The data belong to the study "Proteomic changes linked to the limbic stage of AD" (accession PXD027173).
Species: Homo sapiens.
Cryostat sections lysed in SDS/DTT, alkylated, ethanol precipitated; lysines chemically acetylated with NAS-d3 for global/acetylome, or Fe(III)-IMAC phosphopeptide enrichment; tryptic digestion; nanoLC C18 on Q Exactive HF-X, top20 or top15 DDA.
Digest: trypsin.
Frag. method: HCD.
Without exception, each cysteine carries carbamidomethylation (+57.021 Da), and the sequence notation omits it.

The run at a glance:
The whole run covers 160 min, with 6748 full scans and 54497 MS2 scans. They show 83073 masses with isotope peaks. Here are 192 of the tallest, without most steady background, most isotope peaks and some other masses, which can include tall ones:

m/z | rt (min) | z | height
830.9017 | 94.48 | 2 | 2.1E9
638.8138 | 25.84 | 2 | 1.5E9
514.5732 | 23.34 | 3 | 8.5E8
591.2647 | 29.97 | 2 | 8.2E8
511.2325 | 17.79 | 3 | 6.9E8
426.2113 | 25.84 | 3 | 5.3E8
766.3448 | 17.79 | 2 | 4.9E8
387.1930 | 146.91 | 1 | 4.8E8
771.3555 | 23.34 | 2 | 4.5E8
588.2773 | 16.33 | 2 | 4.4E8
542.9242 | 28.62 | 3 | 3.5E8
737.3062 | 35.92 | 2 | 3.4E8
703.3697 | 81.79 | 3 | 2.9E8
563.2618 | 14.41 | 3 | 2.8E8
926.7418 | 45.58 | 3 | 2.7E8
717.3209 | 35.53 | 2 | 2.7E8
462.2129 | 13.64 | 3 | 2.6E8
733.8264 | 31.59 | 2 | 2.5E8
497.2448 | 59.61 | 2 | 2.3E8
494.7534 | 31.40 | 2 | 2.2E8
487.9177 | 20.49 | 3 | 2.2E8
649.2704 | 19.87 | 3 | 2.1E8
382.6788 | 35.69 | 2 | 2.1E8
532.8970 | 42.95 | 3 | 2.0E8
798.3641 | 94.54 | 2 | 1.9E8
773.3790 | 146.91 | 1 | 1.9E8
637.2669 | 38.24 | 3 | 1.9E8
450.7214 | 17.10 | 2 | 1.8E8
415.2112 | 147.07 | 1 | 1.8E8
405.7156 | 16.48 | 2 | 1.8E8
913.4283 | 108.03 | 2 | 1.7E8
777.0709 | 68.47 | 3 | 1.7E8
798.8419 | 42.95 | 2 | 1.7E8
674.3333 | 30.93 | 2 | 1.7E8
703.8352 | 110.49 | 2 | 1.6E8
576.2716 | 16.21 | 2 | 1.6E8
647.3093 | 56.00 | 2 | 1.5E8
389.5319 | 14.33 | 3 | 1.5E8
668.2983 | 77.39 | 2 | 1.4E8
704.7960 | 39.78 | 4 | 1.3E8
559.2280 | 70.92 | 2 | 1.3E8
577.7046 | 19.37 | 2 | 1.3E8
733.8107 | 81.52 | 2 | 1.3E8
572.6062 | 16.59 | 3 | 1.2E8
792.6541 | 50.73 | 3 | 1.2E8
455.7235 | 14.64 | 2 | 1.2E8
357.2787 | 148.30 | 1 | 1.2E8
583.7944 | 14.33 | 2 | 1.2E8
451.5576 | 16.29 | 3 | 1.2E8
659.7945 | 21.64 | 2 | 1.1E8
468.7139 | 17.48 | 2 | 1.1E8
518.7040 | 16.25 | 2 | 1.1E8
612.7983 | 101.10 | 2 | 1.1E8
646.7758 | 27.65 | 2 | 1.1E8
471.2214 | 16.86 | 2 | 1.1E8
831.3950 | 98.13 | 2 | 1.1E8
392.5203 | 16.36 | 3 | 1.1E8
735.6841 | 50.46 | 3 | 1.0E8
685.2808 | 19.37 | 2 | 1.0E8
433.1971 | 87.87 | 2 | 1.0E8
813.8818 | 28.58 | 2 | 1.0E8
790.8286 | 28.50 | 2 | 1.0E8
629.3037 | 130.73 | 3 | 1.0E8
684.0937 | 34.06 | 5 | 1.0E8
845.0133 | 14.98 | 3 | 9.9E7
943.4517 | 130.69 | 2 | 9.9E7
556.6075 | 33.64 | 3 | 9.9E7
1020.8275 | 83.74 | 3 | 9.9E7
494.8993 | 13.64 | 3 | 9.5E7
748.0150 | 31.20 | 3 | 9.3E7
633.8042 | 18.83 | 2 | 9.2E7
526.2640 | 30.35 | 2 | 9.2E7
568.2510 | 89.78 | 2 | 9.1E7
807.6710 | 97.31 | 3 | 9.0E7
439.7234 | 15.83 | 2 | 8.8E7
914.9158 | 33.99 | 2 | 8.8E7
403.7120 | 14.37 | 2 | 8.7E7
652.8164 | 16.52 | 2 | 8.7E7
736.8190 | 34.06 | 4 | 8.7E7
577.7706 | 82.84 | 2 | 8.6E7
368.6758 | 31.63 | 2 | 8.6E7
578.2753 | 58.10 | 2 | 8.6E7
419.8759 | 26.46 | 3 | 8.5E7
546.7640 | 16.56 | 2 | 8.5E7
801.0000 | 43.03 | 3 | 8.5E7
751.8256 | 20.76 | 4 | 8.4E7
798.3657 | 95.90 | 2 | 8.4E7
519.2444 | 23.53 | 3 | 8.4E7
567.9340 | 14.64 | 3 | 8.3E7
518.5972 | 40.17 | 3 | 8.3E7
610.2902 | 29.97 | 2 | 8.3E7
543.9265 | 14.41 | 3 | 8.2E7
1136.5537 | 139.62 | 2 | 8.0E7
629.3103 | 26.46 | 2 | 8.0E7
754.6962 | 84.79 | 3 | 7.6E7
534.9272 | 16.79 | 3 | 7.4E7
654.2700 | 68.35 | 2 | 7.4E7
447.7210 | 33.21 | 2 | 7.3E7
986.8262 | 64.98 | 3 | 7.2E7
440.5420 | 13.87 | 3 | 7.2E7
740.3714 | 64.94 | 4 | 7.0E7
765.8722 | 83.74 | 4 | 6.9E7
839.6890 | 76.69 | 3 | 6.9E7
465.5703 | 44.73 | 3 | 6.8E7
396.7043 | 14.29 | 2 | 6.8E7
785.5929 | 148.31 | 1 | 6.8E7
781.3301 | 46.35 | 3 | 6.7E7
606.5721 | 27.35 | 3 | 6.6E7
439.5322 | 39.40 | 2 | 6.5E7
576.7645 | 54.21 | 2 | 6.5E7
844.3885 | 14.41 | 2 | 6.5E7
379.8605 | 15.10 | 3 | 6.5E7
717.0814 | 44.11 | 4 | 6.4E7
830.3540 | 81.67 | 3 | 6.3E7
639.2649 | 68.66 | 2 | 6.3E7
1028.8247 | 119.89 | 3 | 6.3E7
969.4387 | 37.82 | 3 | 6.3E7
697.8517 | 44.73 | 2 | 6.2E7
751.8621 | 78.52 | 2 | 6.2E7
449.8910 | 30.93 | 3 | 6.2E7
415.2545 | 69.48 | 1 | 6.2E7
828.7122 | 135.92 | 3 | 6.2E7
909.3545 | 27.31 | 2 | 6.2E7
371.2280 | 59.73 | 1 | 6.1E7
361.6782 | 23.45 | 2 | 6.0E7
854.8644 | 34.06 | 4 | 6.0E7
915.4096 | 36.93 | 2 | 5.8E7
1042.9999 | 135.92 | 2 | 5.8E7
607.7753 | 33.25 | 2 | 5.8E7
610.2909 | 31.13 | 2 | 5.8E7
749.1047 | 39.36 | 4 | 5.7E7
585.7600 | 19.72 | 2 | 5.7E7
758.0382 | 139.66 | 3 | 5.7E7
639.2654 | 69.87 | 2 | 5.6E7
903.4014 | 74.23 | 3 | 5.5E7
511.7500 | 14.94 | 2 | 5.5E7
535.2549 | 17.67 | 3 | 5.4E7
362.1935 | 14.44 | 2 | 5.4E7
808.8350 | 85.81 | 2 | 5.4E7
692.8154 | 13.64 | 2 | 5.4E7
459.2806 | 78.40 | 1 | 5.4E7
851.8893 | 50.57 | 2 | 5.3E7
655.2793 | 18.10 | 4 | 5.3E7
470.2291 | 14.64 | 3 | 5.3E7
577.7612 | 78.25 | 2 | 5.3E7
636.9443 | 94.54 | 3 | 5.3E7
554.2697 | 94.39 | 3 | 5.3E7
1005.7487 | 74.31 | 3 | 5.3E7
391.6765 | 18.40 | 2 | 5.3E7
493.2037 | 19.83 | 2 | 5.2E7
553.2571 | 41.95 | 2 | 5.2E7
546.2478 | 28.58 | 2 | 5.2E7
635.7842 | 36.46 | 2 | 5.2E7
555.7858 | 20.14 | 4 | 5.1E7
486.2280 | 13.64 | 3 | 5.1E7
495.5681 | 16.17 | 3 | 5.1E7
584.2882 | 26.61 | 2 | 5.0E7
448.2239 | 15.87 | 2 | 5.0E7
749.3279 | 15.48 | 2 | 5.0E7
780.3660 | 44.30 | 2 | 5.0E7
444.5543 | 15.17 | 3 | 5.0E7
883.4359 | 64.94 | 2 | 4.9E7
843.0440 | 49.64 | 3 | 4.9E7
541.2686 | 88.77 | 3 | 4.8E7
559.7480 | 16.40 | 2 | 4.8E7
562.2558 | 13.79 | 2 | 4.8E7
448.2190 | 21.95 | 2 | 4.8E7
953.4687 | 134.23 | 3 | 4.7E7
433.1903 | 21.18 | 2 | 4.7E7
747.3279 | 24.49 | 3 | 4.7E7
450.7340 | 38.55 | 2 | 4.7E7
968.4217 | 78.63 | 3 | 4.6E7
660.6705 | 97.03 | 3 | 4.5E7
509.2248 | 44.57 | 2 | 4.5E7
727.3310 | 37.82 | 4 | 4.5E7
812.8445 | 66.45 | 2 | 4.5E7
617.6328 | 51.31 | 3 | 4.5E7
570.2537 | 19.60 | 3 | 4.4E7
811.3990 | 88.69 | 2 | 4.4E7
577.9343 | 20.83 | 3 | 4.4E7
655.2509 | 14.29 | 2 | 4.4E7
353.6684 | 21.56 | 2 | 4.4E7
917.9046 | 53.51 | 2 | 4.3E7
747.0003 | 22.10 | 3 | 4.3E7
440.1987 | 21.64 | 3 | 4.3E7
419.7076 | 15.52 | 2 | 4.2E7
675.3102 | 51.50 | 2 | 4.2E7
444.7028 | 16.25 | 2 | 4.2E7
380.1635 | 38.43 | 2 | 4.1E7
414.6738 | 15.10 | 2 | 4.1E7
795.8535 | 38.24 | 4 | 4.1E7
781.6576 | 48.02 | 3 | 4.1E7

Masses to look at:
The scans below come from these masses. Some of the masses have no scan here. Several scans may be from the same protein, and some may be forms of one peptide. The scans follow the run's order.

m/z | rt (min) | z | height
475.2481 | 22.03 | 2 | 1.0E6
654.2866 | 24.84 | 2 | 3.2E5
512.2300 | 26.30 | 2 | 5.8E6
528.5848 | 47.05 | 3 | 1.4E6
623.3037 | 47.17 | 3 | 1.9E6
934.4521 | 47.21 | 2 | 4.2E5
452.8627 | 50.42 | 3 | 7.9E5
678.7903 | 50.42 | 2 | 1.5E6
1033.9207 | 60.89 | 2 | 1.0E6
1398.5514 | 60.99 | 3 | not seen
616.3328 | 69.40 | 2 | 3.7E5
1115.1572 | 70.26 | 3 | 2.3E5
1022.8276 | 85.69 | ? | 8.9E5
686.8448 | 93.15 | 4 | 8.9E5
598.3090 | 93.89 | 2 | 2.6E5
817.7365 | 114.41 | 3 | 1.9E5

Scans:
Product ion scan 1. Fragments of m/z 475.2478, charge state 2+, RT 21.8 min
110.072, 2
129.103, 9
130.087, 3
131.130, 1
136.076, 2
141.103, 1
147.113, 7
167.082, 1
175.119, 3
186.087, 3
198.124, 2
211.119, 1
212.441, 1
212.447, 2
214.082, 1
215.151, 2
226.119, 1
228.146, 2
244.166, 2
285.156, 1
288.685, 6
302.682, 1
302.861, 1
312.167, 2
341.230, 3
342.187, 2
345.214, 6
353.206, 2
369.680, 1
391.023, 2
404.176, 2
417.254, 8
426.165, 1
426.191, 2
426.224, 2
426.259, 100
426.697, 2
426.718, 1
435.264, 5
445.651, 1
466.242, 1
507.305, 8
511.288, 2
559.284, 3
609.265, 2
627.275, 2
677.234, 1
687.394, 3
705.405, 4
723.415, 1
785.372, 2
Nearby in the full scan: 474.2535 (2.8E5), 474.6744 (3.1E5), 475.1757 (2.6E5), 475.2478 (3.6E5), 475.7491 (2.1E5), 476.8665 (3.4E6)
Rank 1: ARLPS[Phospho]PTK
Estimated probability: 99%
Source protein: Ras/Rap GTPase-activating protein SynGAP (SYNGAP1, Q96PV0)
Annotation: 147.113 y(1), 345.214 y(3), 609.265 y(5), 228.146 b(2), 341.230 b(3), 129.103 y(1)-H2O, 130.087 y(1)-NH3, 511.288 y(5)-H3PO4, 211.119 b(2)-NH3, 507.305 b(5)-H3PO4, 302.682 b(6)-H3PO4²⁺, 705.405 b(7)-H3PO4, 785.372 b(7)-H2O, 353.206 b(7)-H3PO4²⁺, 426.259 parent-H3PO4²⁺, 466.242 parent-H2O²⁺

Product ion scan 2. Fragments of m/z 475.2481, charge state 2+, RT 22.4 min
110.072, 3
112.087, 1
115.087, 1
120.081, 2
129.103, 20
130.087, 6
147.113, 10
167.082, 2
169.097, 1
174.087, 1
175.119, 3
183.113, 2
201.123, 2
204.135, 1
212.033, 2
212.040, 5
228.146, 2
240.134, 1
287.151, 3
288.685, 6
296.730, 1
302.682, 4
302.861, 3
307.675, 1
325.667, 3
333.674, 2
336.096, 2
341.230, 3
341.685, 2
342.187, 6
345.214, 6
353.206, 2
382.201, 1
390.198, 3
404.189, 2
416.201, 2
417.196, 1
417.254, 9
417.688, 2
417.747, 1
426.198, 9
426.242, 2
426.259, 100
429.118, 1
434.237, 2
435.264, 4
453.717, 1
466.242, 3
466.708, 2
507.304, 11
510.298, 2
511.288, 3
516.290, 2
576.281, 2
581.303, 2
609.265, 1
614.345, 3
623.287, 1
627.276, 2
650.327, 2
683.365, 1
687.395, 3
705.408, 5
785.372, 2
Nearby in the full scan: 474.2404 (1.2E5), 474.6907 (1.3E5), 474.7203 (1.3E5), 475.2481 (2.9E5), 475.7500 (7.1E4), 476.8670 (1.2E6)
The same precursor as scan 1. Shared peaks include that scan's b(2), b(3), y(1), y(3) and y(5).
Rank 1: ARLPS[Phospho]PTK
Estimated probability: 99%
Source protein: Ras/Rap GTPase-activating protein SynGAP (SYNGAP1, Q96PV0)
Annotation: 147.113 y(1), 345.214 y(3), 609.265 y(5), 228.146 b(2), 341.230 b(3), 129.103 y(1)-H2O, 130.087 y(1)-NH3, 511.288 y(5)-H3PO4, 507.304 b(5)-H3PO4, 302.682 b(6)-H3PO4²⁺, 705.408 b(7)-H3PO4, 785.372 b(7)-H2O, 353.206 b(7)-H3PO4²⁺, 426.259 parent-H3PO4²⁺, 466.242 parent-H2O²⁺, 112.087 Imm-R-NH3

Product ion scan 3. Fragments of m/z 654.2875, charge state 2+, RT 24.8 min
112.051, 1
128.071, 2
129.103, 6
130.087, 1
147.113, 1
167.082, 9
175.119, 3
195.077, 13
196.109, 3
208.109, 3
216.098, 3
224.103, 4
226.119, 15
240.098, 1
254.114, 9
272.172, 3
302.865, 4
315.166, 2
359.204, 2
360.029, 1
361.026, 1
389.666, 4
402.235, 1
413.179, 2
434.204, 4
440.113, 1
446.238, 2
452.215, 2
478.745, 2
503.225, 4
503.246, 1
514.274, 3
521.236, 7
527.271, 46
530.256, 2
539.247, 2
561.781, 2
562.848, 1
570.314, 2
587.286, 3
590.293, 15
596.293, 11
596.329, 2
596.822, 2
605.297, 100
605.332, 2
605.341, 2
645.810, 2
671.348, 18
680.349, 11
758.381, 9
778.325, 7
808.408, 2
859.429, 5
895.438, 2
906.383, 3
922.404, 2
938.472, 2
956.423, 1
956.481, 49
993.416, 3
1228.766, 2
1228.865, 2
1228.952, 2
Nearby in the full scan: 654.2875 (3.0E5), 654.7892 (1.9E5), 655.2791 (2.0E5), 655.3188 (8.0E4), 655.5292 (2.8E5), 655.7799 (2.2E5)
Rank 1: SS[Phospho]PPTSPQSSPR
Estimated probability: 95%
Source protein: Rap guanine nucleotide exchange factor 2 (RAPGEF2, Q9Y4G8)
Annotation: 175.119 y(1), 272.172 y(2), 359.204 y(3), 446.238 y(4), 671.348 y(6), 758.381 y(7), 859.429 y(8), 956.481 y(9), 478.745 y(9)²⁺, 527.271 y(10)²⁺, 938.472 y(9)-H2O, 561.781 y(11)-H3PO4²⁺, 254.114 b(3)-H3PO4, 452.215 b(5)-H3PO4, 539.247 b(6)-H3PO4, 605.297 parent-H3PO4²⁺, 216.098 int QS, 226.119 int PQ

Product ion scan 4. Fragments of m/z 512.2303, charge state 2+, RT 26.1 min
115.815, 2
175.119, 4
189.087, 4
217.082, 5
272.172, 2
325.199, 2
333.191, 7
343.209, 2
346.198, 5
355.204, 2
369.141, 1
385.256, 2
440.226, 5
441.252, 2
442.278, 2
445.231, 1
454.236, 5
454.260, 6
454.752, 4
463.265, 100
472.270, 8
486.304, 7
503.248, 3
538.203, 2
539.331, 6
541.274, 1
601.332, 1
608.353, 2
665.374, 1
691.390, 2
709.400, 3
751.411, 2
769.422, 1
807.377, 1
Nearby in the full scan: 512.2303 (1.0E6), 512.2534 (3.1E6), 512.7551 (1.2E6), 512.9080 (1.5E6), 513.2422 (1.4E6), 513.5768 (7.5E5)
Rank 1: SETS[Phospho]PVAPR
Estimated probability: 85%
Competing matches: SET[Phospho]SPVAPR [10%]
Source protein: Rap guanine nucleotide exchange factor 2 (RAPGEF2, Q9Y4G8)
Annotation (top candidate): 175.119 y(1), 272.172 y(2), 343.209 y(3), 442.278 y(4), 539.331 y(5), 807.377 y(7), 217.082 b(2), 325.199 y(3)-H2O, 608.353 y(6)-H3PO4, 709.400 y(7)-H3PO4, 355.204 y(7)-H3PO4²⁺, 189.087 a(2)

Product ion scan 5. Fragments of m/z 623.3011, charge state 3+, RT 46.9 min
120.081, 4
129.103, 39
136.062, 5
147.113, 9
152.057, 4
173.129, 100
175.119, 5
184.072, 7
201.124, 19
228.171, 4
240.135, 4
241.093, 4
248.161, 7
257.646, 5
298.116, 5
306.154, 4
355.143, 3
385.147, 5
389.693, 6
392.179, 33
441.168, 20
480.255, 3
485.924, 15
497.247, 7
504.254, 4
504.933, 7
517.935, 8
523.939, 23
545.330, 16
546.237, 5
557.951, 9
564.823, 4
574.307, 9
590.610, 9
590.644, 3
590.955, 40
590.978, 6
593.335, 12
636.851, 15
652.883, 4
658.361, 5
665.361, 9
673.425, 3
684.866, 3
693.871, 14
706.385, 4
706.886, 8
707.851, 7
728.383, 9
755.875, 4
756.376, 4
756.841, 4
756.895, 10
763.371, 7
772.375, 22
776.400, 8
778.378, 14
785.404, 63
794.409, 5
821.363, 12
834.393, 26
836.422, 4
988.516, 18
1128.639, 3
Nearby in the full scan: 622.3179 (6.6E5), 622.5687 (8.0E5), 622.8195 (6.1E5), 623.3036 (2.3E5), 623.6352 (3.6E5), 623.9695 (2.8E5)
Rank 1: SIGGS[Phospho]GGSGGGGGGGLKPSITK
Estimated probability: 99%
Source protein: Ras/Rap GTPase-activating protein SynGAP (SYNGAP1, Q96PV0)
Annotation: 147.113 y(1), 248.161 y(2), 545.330 y(5), 673.425 y(6), 1128.639 y(13), 564.823 y(13)²⁺, 593.335 y(14)²⁺, 636.851 y(15)²⁺, 665.361 y(16)²⁺, 693.871 y(17)²⁺, 834.393 y(20)²⁺, 201.124 b(2), 129.103 y(1)-H2O, 684.866 y(17)-H2O²⁺, 728.383 y(18)-H3PO4²⁺, 756.895 y(19)-H3PO4²⁺, 785.404 y(20)-H3PO4²⁺, 240.135 b(3)-H2O, 173.129 a(2), 590.644 parent-H3PO4³⁺, 590.978 parent-H3PO4³⁺ M+1

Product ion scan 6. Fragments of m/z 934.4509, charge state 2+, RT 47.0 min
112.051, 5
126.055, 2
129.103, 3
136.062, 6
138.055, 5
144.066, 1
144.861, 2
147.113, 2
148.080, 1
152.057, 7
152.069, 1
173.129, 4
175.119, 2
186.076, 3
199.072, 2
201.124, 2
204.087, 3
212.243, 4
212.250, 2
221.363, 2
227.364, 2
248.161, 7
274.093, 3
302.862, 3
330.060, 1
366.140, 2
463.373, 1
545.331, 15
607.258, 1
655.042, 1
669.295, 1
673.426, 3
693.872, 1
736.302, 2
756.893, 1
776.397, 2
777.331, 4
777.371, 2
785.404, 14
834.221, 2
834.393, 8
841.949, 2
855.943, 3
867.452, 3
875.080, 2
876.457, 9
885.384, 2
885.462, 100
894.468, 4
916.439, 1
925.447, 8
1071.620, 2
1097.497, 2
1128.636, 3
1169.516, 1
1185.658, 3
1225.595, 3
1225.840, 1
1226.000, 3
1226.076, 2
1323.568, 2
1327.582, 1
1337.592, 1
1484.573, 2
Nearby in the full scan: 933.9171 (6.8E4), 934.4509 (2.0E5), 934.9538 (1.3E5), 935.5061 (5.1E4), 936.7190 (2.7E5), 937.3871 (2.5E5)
The same neutral mass as scan 5, at another charge and at about the same time. The peaks in common include scan 5's b(2), y(1), y(2), y(5), y(6), y(13), y(17)²⁺ and y(20)²⁺.
Rank 1: SIGGS[Phospho]GGSGGGGGGGLKPSITK
Estimated probability: 90%
Competing matches: SIGGSGGS[Phospho]GGGGGGGLKPSITK [10%]
Source protein: Ras/Rap GTPase-activating protein SynGAP (SYNGAP1, Q96PV0)
Annotation (top candidate): 147.113 y(1), 248.161 y(2), 545.331 y(5), 673.426 y(6), 1071.620 y(12), 1128.636 y(13), 1185.658 y(14), 693.872 y(17)²⁺, 777.371 y(18)²⁺, 834.393 y(20)²⁺, 201.124 b(2), 1323.568 b(17), 129.103 y(1)-H2O, 756.893 y(19)-H3PO4²⁺, 785.404 y(20)-H3PO4²⁺, 841.949 y(21)-H3PO4²⁺, 1097.497 b(16)-H3PO4, 1225.595 b(17)-H3PO4, 173.129 a(2), 885.462 parent-H3PO4²⁺, 925.447 parent-H2O²⁺

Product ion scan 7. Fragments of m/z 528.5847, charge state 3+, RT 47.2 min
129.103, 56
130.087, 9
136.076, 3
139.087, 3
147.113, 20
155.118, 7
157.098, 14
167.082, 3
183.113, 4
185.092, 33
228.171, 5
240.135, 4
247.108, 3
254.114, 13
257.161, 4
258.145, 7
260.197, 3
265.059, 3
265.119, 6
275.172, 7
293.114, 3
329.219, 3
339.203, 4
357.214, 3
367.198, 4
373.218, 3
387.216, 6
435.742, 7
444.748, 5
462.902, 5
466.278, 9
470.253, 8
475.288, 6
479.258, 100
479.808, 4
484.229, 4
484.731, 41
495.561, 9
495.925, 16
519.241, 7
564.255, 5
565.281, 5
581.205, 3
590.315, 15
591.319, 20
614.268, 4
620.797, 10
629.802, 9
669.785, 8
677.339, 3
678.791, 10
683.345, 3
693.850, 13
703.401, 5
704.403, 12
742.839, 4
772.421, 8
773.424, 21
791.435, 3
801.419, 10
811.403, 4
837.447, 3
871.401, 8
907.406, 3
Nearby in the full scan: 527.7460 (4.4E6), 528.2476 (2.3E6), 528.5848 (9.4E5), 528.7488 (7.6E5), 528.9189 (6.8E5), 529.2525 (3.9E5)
Rank 1: VKEYEEEIHS[Phospho]LK
Estimated probability: 99%
Source protein: Ras/Rap GTPase-activating protein SynGAP (SYNGAP1, Q96PV0)
Annotation: 147.113 y(1), 260.197 y(2), 564.255 y(4), 677.339 y(5), 614.268 y(9)²⁺, 678.791 y(10)²⁺, 742.839 y(11)²⁺, 495.561 y(11)³⁺, 228.171 b(2), 357.214 b(3), 907.406 b(7), 129.103 y(1)-H2O, 130.087 y(1)-NH3, 466.278 y(4)-H3PO4, 837.447 y(7)-H3PO4, 565.281 y(9)-H3PO4²⁺, 629.802 y(10)-H3PO4²⁺, 669.785 y(10)-H2O²⁺, 693.850 y(11)-H3PO4²⁺, 339.203 b(3)-H2O, 329.219 a(3), 495.925 parent-H3PO4³⁺, 136.076 Imm-Y

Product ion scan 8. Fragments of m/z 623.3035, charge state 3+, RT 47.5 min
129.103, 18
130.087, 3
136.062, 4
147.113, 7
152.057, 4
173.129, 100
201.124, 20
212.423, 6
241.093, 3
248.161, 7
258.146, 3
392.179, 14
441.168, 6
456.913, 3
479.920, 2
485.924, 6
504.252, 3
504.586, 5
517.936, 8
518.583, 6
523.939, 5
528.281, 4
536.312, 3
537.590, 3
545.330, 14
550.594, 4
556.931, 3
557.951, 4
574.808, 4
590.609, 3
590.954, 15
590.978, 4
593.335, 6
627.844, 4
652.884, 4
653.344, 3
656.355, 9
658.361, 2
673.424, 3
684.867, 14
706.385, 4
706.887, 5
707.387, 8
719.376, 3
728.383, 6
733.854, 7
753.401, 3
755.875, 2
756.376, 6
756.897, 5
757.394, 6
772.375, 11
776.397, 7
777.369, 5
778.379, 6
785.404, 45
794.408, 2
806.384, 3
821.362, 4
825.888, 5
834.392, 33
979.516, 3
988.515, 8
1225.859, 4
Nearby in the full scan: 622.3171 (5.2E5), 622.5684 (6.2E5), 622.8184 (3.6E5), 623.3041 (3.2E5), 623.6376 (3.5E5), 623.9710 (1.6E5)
Same neutral mass as scan 6, at another charge and at about the same time. A modification may sit on another residue here, which would move the fragments between the two sites. Shared peaks include that scan's b(2), y(1), y(2), y(5), y(6), y(18)²⁺ and y(20)²⁺.
Rank 1: SIGGSGGS[Phospho]GGGGGGGLKPSITK
Estimated probability: 99%
Source protein: Ras/Rap GTPase-activating protein SynGAP (SYNGAP1, Q96PV0)
Annotation: 147.113 y(1), 248.161 y(2), 545.330 y(5), 673.424 y(6), 536.312 y(12)²⁺, 593.335 y(14)²⁺, 733.854 y(17)²⁺, 777.369 y(18)²⁺, 537.590 y(19)³⁺, 834.392 y(20)²⁺, 201.124 b(2), 258.146 b(3), 129.103 y(1)-H2O, 130.087 y(1)-NH3, 627.844 y(15)-H3PO4²⁺, 656.355 y(16)-H3PO4²⁺, 684.867 y(17)-H3PO4²⁺, 728.383 y(18)-H3PO4²⁺, 756.897 y(19)-H3PO4²⁺, 785.404 y(20)-H3PO4²⁺, 173.129 a(2), 757.394 y(19)-H3PO4²⁺ M+1

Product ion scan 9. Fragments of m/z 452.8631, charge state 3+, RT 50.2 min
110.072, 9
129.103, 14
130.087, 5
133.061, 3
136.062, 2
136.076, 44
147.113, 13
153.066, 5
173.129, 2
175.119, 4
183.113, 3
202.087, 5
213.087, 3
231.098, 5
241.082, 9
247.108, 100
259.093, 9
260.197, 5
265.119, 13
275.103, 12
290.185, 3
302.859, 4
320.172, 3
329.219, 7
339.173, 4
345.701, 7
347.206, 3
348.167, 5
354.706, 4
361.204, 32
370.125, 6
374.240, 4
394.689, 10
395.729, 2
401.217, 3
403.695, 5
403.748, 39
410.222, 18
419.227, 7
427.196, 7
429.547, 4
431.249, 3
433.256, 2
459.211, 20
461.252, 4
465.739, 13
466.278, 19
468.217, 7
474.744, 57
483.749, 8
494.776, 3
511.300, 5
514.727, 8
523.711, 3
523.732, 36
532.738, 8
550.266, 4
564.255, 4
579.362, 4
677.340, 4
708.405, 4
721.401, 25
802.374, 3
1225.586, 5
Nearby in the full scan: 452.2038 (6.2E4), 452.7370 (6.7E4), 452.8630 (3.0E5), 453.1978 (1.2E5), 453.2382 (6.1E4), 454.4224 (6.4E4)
Against scan 7, the neutral mass is about 227.16 Da lighter. Shared peaks include scan 7's y(1), y(2), y(4) and y(5).
Rank 1: EYEEEIHS[Phospho]LK
Estimated probability: 99%
Source protein: Ras/Rap GTPase-activating protein SynGAP (SYNGAP1, Q96PV0)
Annotation: 147.113 y(1), 260.197 y(2), 427.196 y(3), 564.255 y(4), 677.340 y(5), 339.173 y(5)²⁺, 403.695 y(6)²⁺, 468.217 y(7)²⁺, 532.738 y(8)²⁺, 129.103 y(1)-H2O, 130.087 y(1)-NH3, 329.219 y(3)-H3PO4, 466.278 y(4)-H3PO4, 579.362 y(5)-H3PO4, 290.185 y(5)-H3PO4²⁺, 708.405 y(6)-H3PO4, 354.706 y(6)-H3PO4²⁺, 394.689 y(6)-H2O²⁺, 419.227 y(7)-H3PO4²⁺, 459.211 y(7)-H2O²⁺, 483.749 y(8)-H3PO4²⁺, 523.732 y(8)-H2O²⁺, 275.103 b(2)-H2O, 265.119 a(2), 110.072 Imm-H, 136.076 Imm-Y

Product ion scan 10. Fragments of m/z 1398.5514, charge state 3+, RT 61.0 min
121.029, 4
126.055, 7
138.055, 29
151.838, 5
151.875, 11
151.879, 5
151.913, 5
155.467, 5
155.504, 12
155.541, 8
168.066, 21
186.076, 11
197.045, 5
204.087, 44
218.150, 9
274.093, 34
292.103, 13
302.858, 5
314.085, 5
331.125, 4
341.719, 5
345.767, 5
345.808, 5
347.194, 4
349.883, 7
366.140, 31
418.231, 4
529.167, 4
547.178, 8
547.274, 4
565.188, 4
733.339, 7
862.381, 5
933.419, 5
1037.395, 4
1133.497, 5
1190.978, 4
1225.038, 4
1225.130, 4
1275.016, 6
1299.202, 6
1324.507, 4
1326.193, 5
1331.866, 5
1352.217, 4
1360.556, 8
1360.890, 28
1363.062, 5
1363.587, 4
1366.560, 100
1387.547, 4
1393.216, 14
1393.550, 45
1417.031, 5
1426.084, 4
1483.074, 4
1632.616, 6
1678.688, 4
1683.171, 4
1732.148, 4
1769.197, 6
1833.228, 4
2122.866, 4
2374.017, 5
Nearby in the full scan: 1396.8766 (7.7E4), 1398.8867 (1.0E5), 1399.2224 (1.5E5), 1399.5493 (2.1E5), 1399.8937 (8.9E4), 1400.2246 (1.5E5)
Rank 1: unknown

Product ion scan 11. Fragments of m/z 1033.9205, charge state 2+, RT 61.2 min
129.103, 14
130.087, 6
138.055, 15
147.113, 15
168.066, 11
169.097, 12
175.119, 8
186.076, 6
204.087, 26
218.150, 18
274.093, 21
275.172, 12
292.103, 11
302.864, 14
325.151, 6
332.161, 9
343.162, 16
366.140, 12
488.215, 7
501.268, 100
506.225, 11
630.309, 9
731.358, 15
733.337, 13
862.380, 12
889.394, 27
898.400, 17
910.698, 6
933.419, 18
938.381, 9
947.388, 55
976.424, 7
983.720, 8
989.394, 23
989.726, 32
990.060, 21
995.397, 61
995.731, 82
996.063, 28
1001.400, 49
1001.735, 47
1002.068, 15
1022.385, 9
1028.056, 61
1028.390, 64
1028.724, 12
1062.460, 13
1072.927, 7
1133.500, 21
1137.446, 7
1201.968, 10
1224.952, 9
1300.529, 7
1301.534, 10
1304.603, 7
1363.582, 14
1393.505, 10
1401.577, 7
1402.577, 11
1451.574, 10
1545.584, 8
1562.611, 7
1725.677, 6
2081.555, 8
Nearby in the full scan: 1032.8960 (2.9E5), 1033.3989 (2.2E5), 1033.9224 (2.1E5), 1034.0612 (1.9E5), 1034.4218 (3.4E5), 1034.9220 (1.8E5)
Rank 1: SSPAYCTS[Phospho]SSDITEPEQK
Estimated probability: 35%
Competing matches: SSPAYCTSSS[Phospho]DITEPEQK [35%]; SSPAYCTSS[Phospho]SDITEPEQK [30%]
Source protein: Ras/Rap GTPase-activating protein SynGAP (SYNGAP1, Q96PV0)
Annotation (top candidate): 147.113 y(1), 275.172 y(2), 501.268 y(4), 630.309 y(5), 731.358 y(6), 1300.529 y(11), 1401.577 y(12), 343.162 b(4), 506.225 b(5), 129.103 y(1)-H2O, 130.087 y(1)-NH3, 938.381 y(16)-NH3²⁺, 325.151 b(4)-H2O, 488.215 b(5)-H2O, 1301.534 y(11) M+1, 1402.577 y(12) M+1

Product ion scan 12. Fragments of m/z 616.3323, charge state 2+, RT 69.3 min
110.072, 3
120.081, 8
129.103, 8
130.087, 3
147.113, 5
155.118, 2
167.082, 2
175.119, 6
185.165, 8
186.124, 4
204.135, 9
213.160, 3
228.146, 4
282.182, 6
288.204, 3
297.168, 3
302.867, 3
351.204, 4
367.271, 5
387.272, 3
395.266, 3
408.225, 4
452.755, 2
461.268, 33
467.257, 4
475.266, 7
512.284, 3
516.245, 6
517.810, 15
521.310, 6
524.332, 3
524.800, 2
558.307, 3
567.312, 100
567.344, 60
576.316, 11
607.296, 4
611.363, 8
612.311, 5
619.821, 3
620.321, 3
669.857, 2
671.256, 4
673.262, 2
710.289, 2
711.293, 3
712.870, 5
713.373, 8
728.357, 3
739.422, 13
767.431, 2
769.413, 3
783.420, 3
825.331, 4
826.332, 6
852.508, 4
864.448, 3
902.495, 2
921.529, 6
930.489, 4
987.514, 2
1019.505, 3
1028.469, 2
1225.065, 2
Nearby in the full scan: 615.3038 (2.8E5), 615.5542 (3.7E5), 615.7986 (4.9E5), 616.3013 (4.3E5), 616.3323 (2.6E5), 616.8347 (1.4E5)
Rank 1: VLS[Phospho]IQSHVIR
Estimated probability: 99%
Source protein: Pyridoxal kinase (PDXK, O00764)
Annotation: 175.119 y(1), 288.204 y(2), 387.272 y(3), 524.332 y(4), 611.363 y(5), 739.422 y(6), 852.508 y(7), 1019.505 y(8), 213.160 b(2), 921.529 y(8)-H3PO4, 461.268 y(8)-H3PO4²⁺, 517.810 y(9)-H3PO4²⁺, 282.182 b(3)-H3PO4, 395.266 b(4)-H3PO4, 185.165 a(2), 567.344 parent-H3PO4²⁺, 110.072 Imm-H

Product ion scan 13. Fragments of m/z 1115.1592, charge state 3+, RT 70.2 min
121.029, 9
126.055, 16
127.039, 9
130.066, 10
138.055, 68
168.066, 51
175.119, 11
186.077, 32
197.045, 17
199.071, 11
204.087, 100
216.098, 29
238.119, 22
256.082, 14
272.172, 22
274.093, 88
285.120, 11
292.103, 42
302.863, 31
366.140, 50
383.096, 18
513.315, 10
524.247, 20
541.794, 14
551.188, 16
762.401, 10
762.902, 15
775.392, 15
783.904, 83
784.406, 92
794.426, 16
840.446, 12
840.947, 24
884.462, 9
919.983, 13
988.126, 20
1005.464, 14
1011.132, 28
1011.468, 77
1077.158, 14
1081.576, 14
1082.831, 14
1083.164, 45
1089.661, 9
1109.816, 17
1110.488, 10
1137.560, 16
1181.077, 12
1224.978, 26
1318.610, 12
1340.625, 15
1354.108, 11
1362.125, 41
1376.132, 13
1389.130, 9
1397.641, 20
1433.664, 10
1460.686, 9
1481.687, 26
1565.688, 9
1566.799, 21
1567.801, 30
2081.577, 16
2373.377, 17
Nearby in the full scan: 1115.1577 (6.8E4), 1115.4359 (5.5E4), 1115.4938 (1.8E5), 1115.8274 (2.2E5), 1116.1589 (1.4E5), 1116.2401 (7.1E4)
Rank 1: SQS[Phospho]PAASDCSSSSSSASLPSSGRSSLGSHQLPR isolated at M+1
Estimated probability: 70%
Competing matches: SQS[Phospho]PAASDCSSSSSSASLPSSGRSSLGSHQ[Deamidated]LPR [15%]
Source protein: BAG family molecular chaperone regulator 3 (BAG3, O95817)
Annotation (top candidate): 175.119 y(1), 272.172 y(2), 513.315 y(4), 794.426 y(7), 1081.576 y(10), 216.098 b(2), 383.096 b(3), 551.188 b(5), 199.071 b(2)-NH3, 285.120 b(3)-H3PO4, 524.247 b(6)-H3PO4

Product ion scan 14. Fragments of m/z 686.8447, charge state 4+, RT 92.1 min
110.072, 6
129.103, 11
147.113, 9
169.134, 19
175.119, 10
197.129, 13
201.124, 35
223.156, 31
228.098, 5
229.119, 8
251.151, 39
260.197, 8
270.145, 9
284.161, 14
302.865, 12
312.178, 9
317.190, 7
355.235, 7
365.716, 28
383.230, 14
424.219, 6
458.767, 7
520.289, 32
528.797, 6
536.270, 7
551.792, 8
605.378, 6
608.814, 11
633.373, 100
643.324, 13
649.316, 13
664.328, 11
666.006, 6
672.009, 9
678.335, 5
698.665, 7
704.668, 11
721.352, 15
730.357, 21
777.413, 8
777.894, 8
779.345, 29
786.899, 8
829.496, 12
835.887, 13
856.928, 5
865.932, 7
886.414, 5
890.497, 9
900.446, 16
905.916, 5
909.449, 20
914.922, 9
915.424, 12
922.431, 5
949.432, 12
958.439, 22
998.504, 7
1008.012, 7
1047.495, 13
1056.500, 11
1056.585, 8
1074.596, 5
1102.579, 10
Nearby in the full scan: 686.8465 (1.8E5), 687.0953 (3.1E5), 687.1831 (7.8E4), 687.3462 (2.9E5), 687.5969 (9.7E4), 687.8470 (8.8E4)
Rank 1: HIPTALPVSGTLSSS[Phospho]NPDLLQSHHR
Estimated probability: 85%
Competing matches: HIPTALPVSGTLSS[Phospho]SNPDLLQSHHR [5%]
Source protein: Rap guanine nucleotide exchange factor 2 (RAPGEF2, Q9Y4G8)
Annotation (top candidate): 175.119 y(1), 312.178 y(2), 536.270 y(4), 664.328 y(5), 777.413 y(6), 890.497 y(7), 1102.579 y(9), 551.792 y(9)²⁺, 608.814 y(10)²⁺, 779.345 y(13)²⁺, 835.887 y(14)²⁺, 886.414 y(15)²⁺, 914.922 y(16)²⁺, 958.439 y(17)²⁺, 1056.500 y(19)²⁺, 704.668 y(19)³⁺, 251.151 b(2), 520.289 b(5), 633.373 b(6), 317.190 b(6)²⁺, 365.716 b(7)²⁺, 829.496 b(8), 458.767 b(9)²⁺, 1074.596 b(11), 643.324 y(11)-H3PO4²⁺, 730.357 y(13)-H3PO4²⁺, 786.899 y(14)-H3PO4²⁺, 865.932 y(16)-H3PO4²⁺, 905.916 y(16)-H2O²⁺, 909.449 y(17)-H3PO4²⁺, 949.432 y(17)-H2O²⁺, 1047.495 y(19)-H2O²⁺, 1056.585 b(11)-H2O, 528.797 b(11)-H2O²⁺, 223.156 a(2), 605.378 a(6), 169.134 int PV-CO, 197.129 int PV, 201.124 int LS, 229.119 int DL, 270.145 int PTA, 284.161 int PVS, 355.235 int LLQ, 383.230 int IPTA, 110.072 Imm-H, 915.424 y(16)²⁺ M+1

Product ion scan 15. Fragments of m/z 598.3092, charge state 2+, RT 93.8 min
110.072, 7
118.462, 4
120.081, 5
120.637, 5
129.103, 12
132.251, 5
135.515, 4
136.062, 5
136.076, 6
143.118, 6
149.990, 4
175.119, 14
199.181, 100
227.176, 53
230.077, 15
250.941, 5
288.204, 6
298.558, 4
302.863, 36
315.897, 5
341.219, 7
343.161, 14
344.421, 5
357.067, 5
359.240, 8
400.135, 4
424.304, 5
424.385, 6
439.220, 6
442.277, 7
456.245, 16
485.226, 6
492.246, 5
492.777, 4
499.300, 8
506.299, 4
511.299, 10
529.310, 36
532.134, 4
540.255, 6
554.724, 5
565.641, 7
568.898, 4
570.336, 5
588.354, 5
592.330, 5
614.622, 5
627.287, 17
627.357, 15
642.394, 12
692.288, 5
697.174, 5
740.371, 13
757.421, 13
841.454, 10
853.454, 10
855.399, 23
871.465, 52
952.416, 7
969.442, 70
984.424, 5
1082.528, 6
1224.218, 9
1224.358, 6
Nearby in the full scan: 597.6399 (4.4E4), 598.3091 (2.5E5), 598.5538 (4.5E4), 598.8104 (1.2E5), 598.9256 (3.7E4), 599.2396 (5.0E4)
Rank 1: LLNDIST[Phospho]ALR
Estimated probability: 95%
Source protein: Ras/Rap GTPase-activating protein SynGAP (SYNGAP1, Q96PV0)
Annotation: 175.119 y(1), 288.204 y(2), 359.240 y(3), 540.255 y(4), 627.287 y(5), 740.371 y(6), 855.399 y(7), 969.442 y(8), 485.226 y(8)²⁺, 1082.528 y(9), 227.176 b(2), 341.219 b(3), 456.245 b(4), 442.277 y(4)-H3PO4, 529.310 y(5)-H3PO4, 642.394 y(6)-H3PO4, 757.421 y(7)-H3PO4, 871.465 y(8)-H3PO4, 952.416 y(8)-NH3, 492.777 y(9)-H3PO4²⁺, 439.220 b(4)-NH3, 199.181 a(2), 230.077 int ND, 343.161 int LND

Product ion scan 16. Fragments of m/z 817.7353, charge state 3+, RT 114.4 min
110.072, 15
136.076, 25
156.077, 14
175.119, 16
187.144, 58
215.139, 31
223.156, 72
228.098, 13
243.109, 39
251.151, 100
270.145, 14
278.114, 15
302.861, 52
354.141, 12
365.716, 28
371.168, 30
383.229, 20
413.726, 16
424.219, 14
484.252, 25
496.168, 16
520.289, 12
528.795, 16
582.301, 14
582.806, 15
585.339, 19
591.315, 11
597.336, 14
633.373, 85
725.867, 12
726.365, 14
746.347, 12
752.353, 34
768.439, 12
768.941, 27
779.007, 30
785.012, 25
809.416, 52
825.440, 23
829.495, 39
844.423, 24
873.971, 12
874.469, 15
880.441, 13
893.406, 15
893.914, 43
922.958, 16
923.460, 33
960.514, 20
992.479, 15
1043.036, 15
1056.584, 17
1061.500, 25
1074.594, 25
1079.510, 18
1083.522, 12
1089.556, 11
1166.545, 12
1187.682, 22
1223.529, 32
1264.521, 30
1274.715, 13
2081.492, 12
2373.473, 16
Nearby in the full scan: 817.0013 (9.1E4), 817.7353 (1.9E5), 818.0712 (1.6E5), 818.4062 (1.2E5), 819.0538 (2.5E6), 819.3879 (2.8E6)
Compared with scan 14, the neutral mass is about 293.17 Da lighter. Recurring here: scan 14's b(2), b(5), b(6), b(7)²⁺, b(8) and b(11). Shifted by that mass: that scan's y(4) to 243.109 (y(2) here), y(5) to 371.168 (y(3) here), y(6) to 484.252 (y(4) here), y(7) to 597.336 (y(5) here), y(9) to 809.416 (y(7) here).
Rank 1: HIPTALPVSGTLSSS[Phospho]NPDLLQSH
Estimated probability: 85%
Competing matches: HIPTALPVSGTLSS[Phospho]SNPDLLQSH [10%]
Source protein: Rap guanine nucleotide exchange factor 2 (RAPGEF2, Q9Y4G8)
Annotation (top candidate): 156.077 y(1), 243.109 y(2), 371.168 y(3), 484.252 y(4), 597.336 y(5), 809.416 y(7), 923.460 y(8), 1264.521 y(11), 251.151 b(2), 520.289 b(5), 633.373 b(6), 365.716 b(7)²⁺, 829.495 b(8), 1074.594 b(11), 1187.682 b(12), 1274.715 b(13), 354.141 y(3)-NH3, 992.479 y(9)-H3PO4, 1079.510 y(10)-H3PO4, 1166.545 y(11)-H3PO4, 1056.584 b(11)-H2O, 528.795 b(11)-H2O²⁺, 585.339 b(12)-H2O²⁺, 223.156 a(2), 187.144 int TL-CO, 215.139 int TL, 270.145 int PTA, 383.229 int IPTA, 110.072 Imm-H

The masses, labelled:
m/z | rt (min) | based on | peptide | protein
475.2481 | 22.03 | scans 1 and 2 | ARLPS[Phospho]PTK | SYNGAP1
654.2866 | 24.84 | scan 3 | SS[Phospho]PPTSPQSSPR | RAPGEF2
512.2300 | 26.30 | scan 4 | SETS[Phospho]PVAPR (site uncertain) | RAPGEF2
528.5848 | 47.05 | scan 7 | VKEYEEEIHS[Phospho]LK | SYNGAP1
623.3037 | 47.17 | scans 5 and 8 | SIGGSGGS[Phospho]GGGGGGGLKPSITK | SYNGAP1
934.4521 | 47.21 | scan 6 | SIGGS[Phospho]GGSGGGGGGGLKPSITK (site uncertain) | SYNGAP1
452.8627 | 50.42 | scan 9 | EYEEEIHS[Phospho]LK | SYNGAP1
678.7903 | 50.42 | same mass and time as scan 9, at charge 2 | EYEEEIHS[Phospho]LK | SYNGAP1
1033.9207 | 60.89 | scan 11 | SSPAYCTS[Phospho]SSDITEPEQK (site uncertain) | SYNGAP1
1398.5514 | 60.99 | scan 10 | no label | -
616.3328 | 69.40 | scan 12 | VLS[Phospho]IQSHVIR | PDXK
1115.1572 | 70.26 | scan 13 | SQS[Phospho]PAASDCSSSSSSASLPSSGRSSLGSHQLPR isolated at M+1 (uncertain) | BAG3
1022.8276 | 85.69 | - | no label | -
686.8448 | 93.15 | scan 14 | HIPTALPVSGTLSSS[Phospho]NPDLLQSHHR (site uncertain) | RAPGEF2
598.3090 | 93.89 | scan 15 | LLNDIST[Phospho]ALR | SYNGAP1
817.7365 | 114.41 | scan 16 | HIPTALPVSGTLSSS[Phospho]NPDLLQSH (site uncertain) | RAPGEF2

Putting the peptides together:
- Scans 1, 2, 5, 6, 7, 8, 9, 11 and 15: 6 peptides of Ras/Rap GTPase-activating protein SynGAP (SYNGAP1, Q96PV0). These scans cover residues 717-726, 784-791, 816-833, 1114-1135 and 1195-1206 of its 1343 residues.
- Scans 3, 4, 14 and 16: 4 peptides of Rap guanine nucleotide exchange factor 2 (RAPGEF2, Q9Y4G8). These scans cover residues 571-595, 1019-1027 and 1115-1126 of its 1499 residues.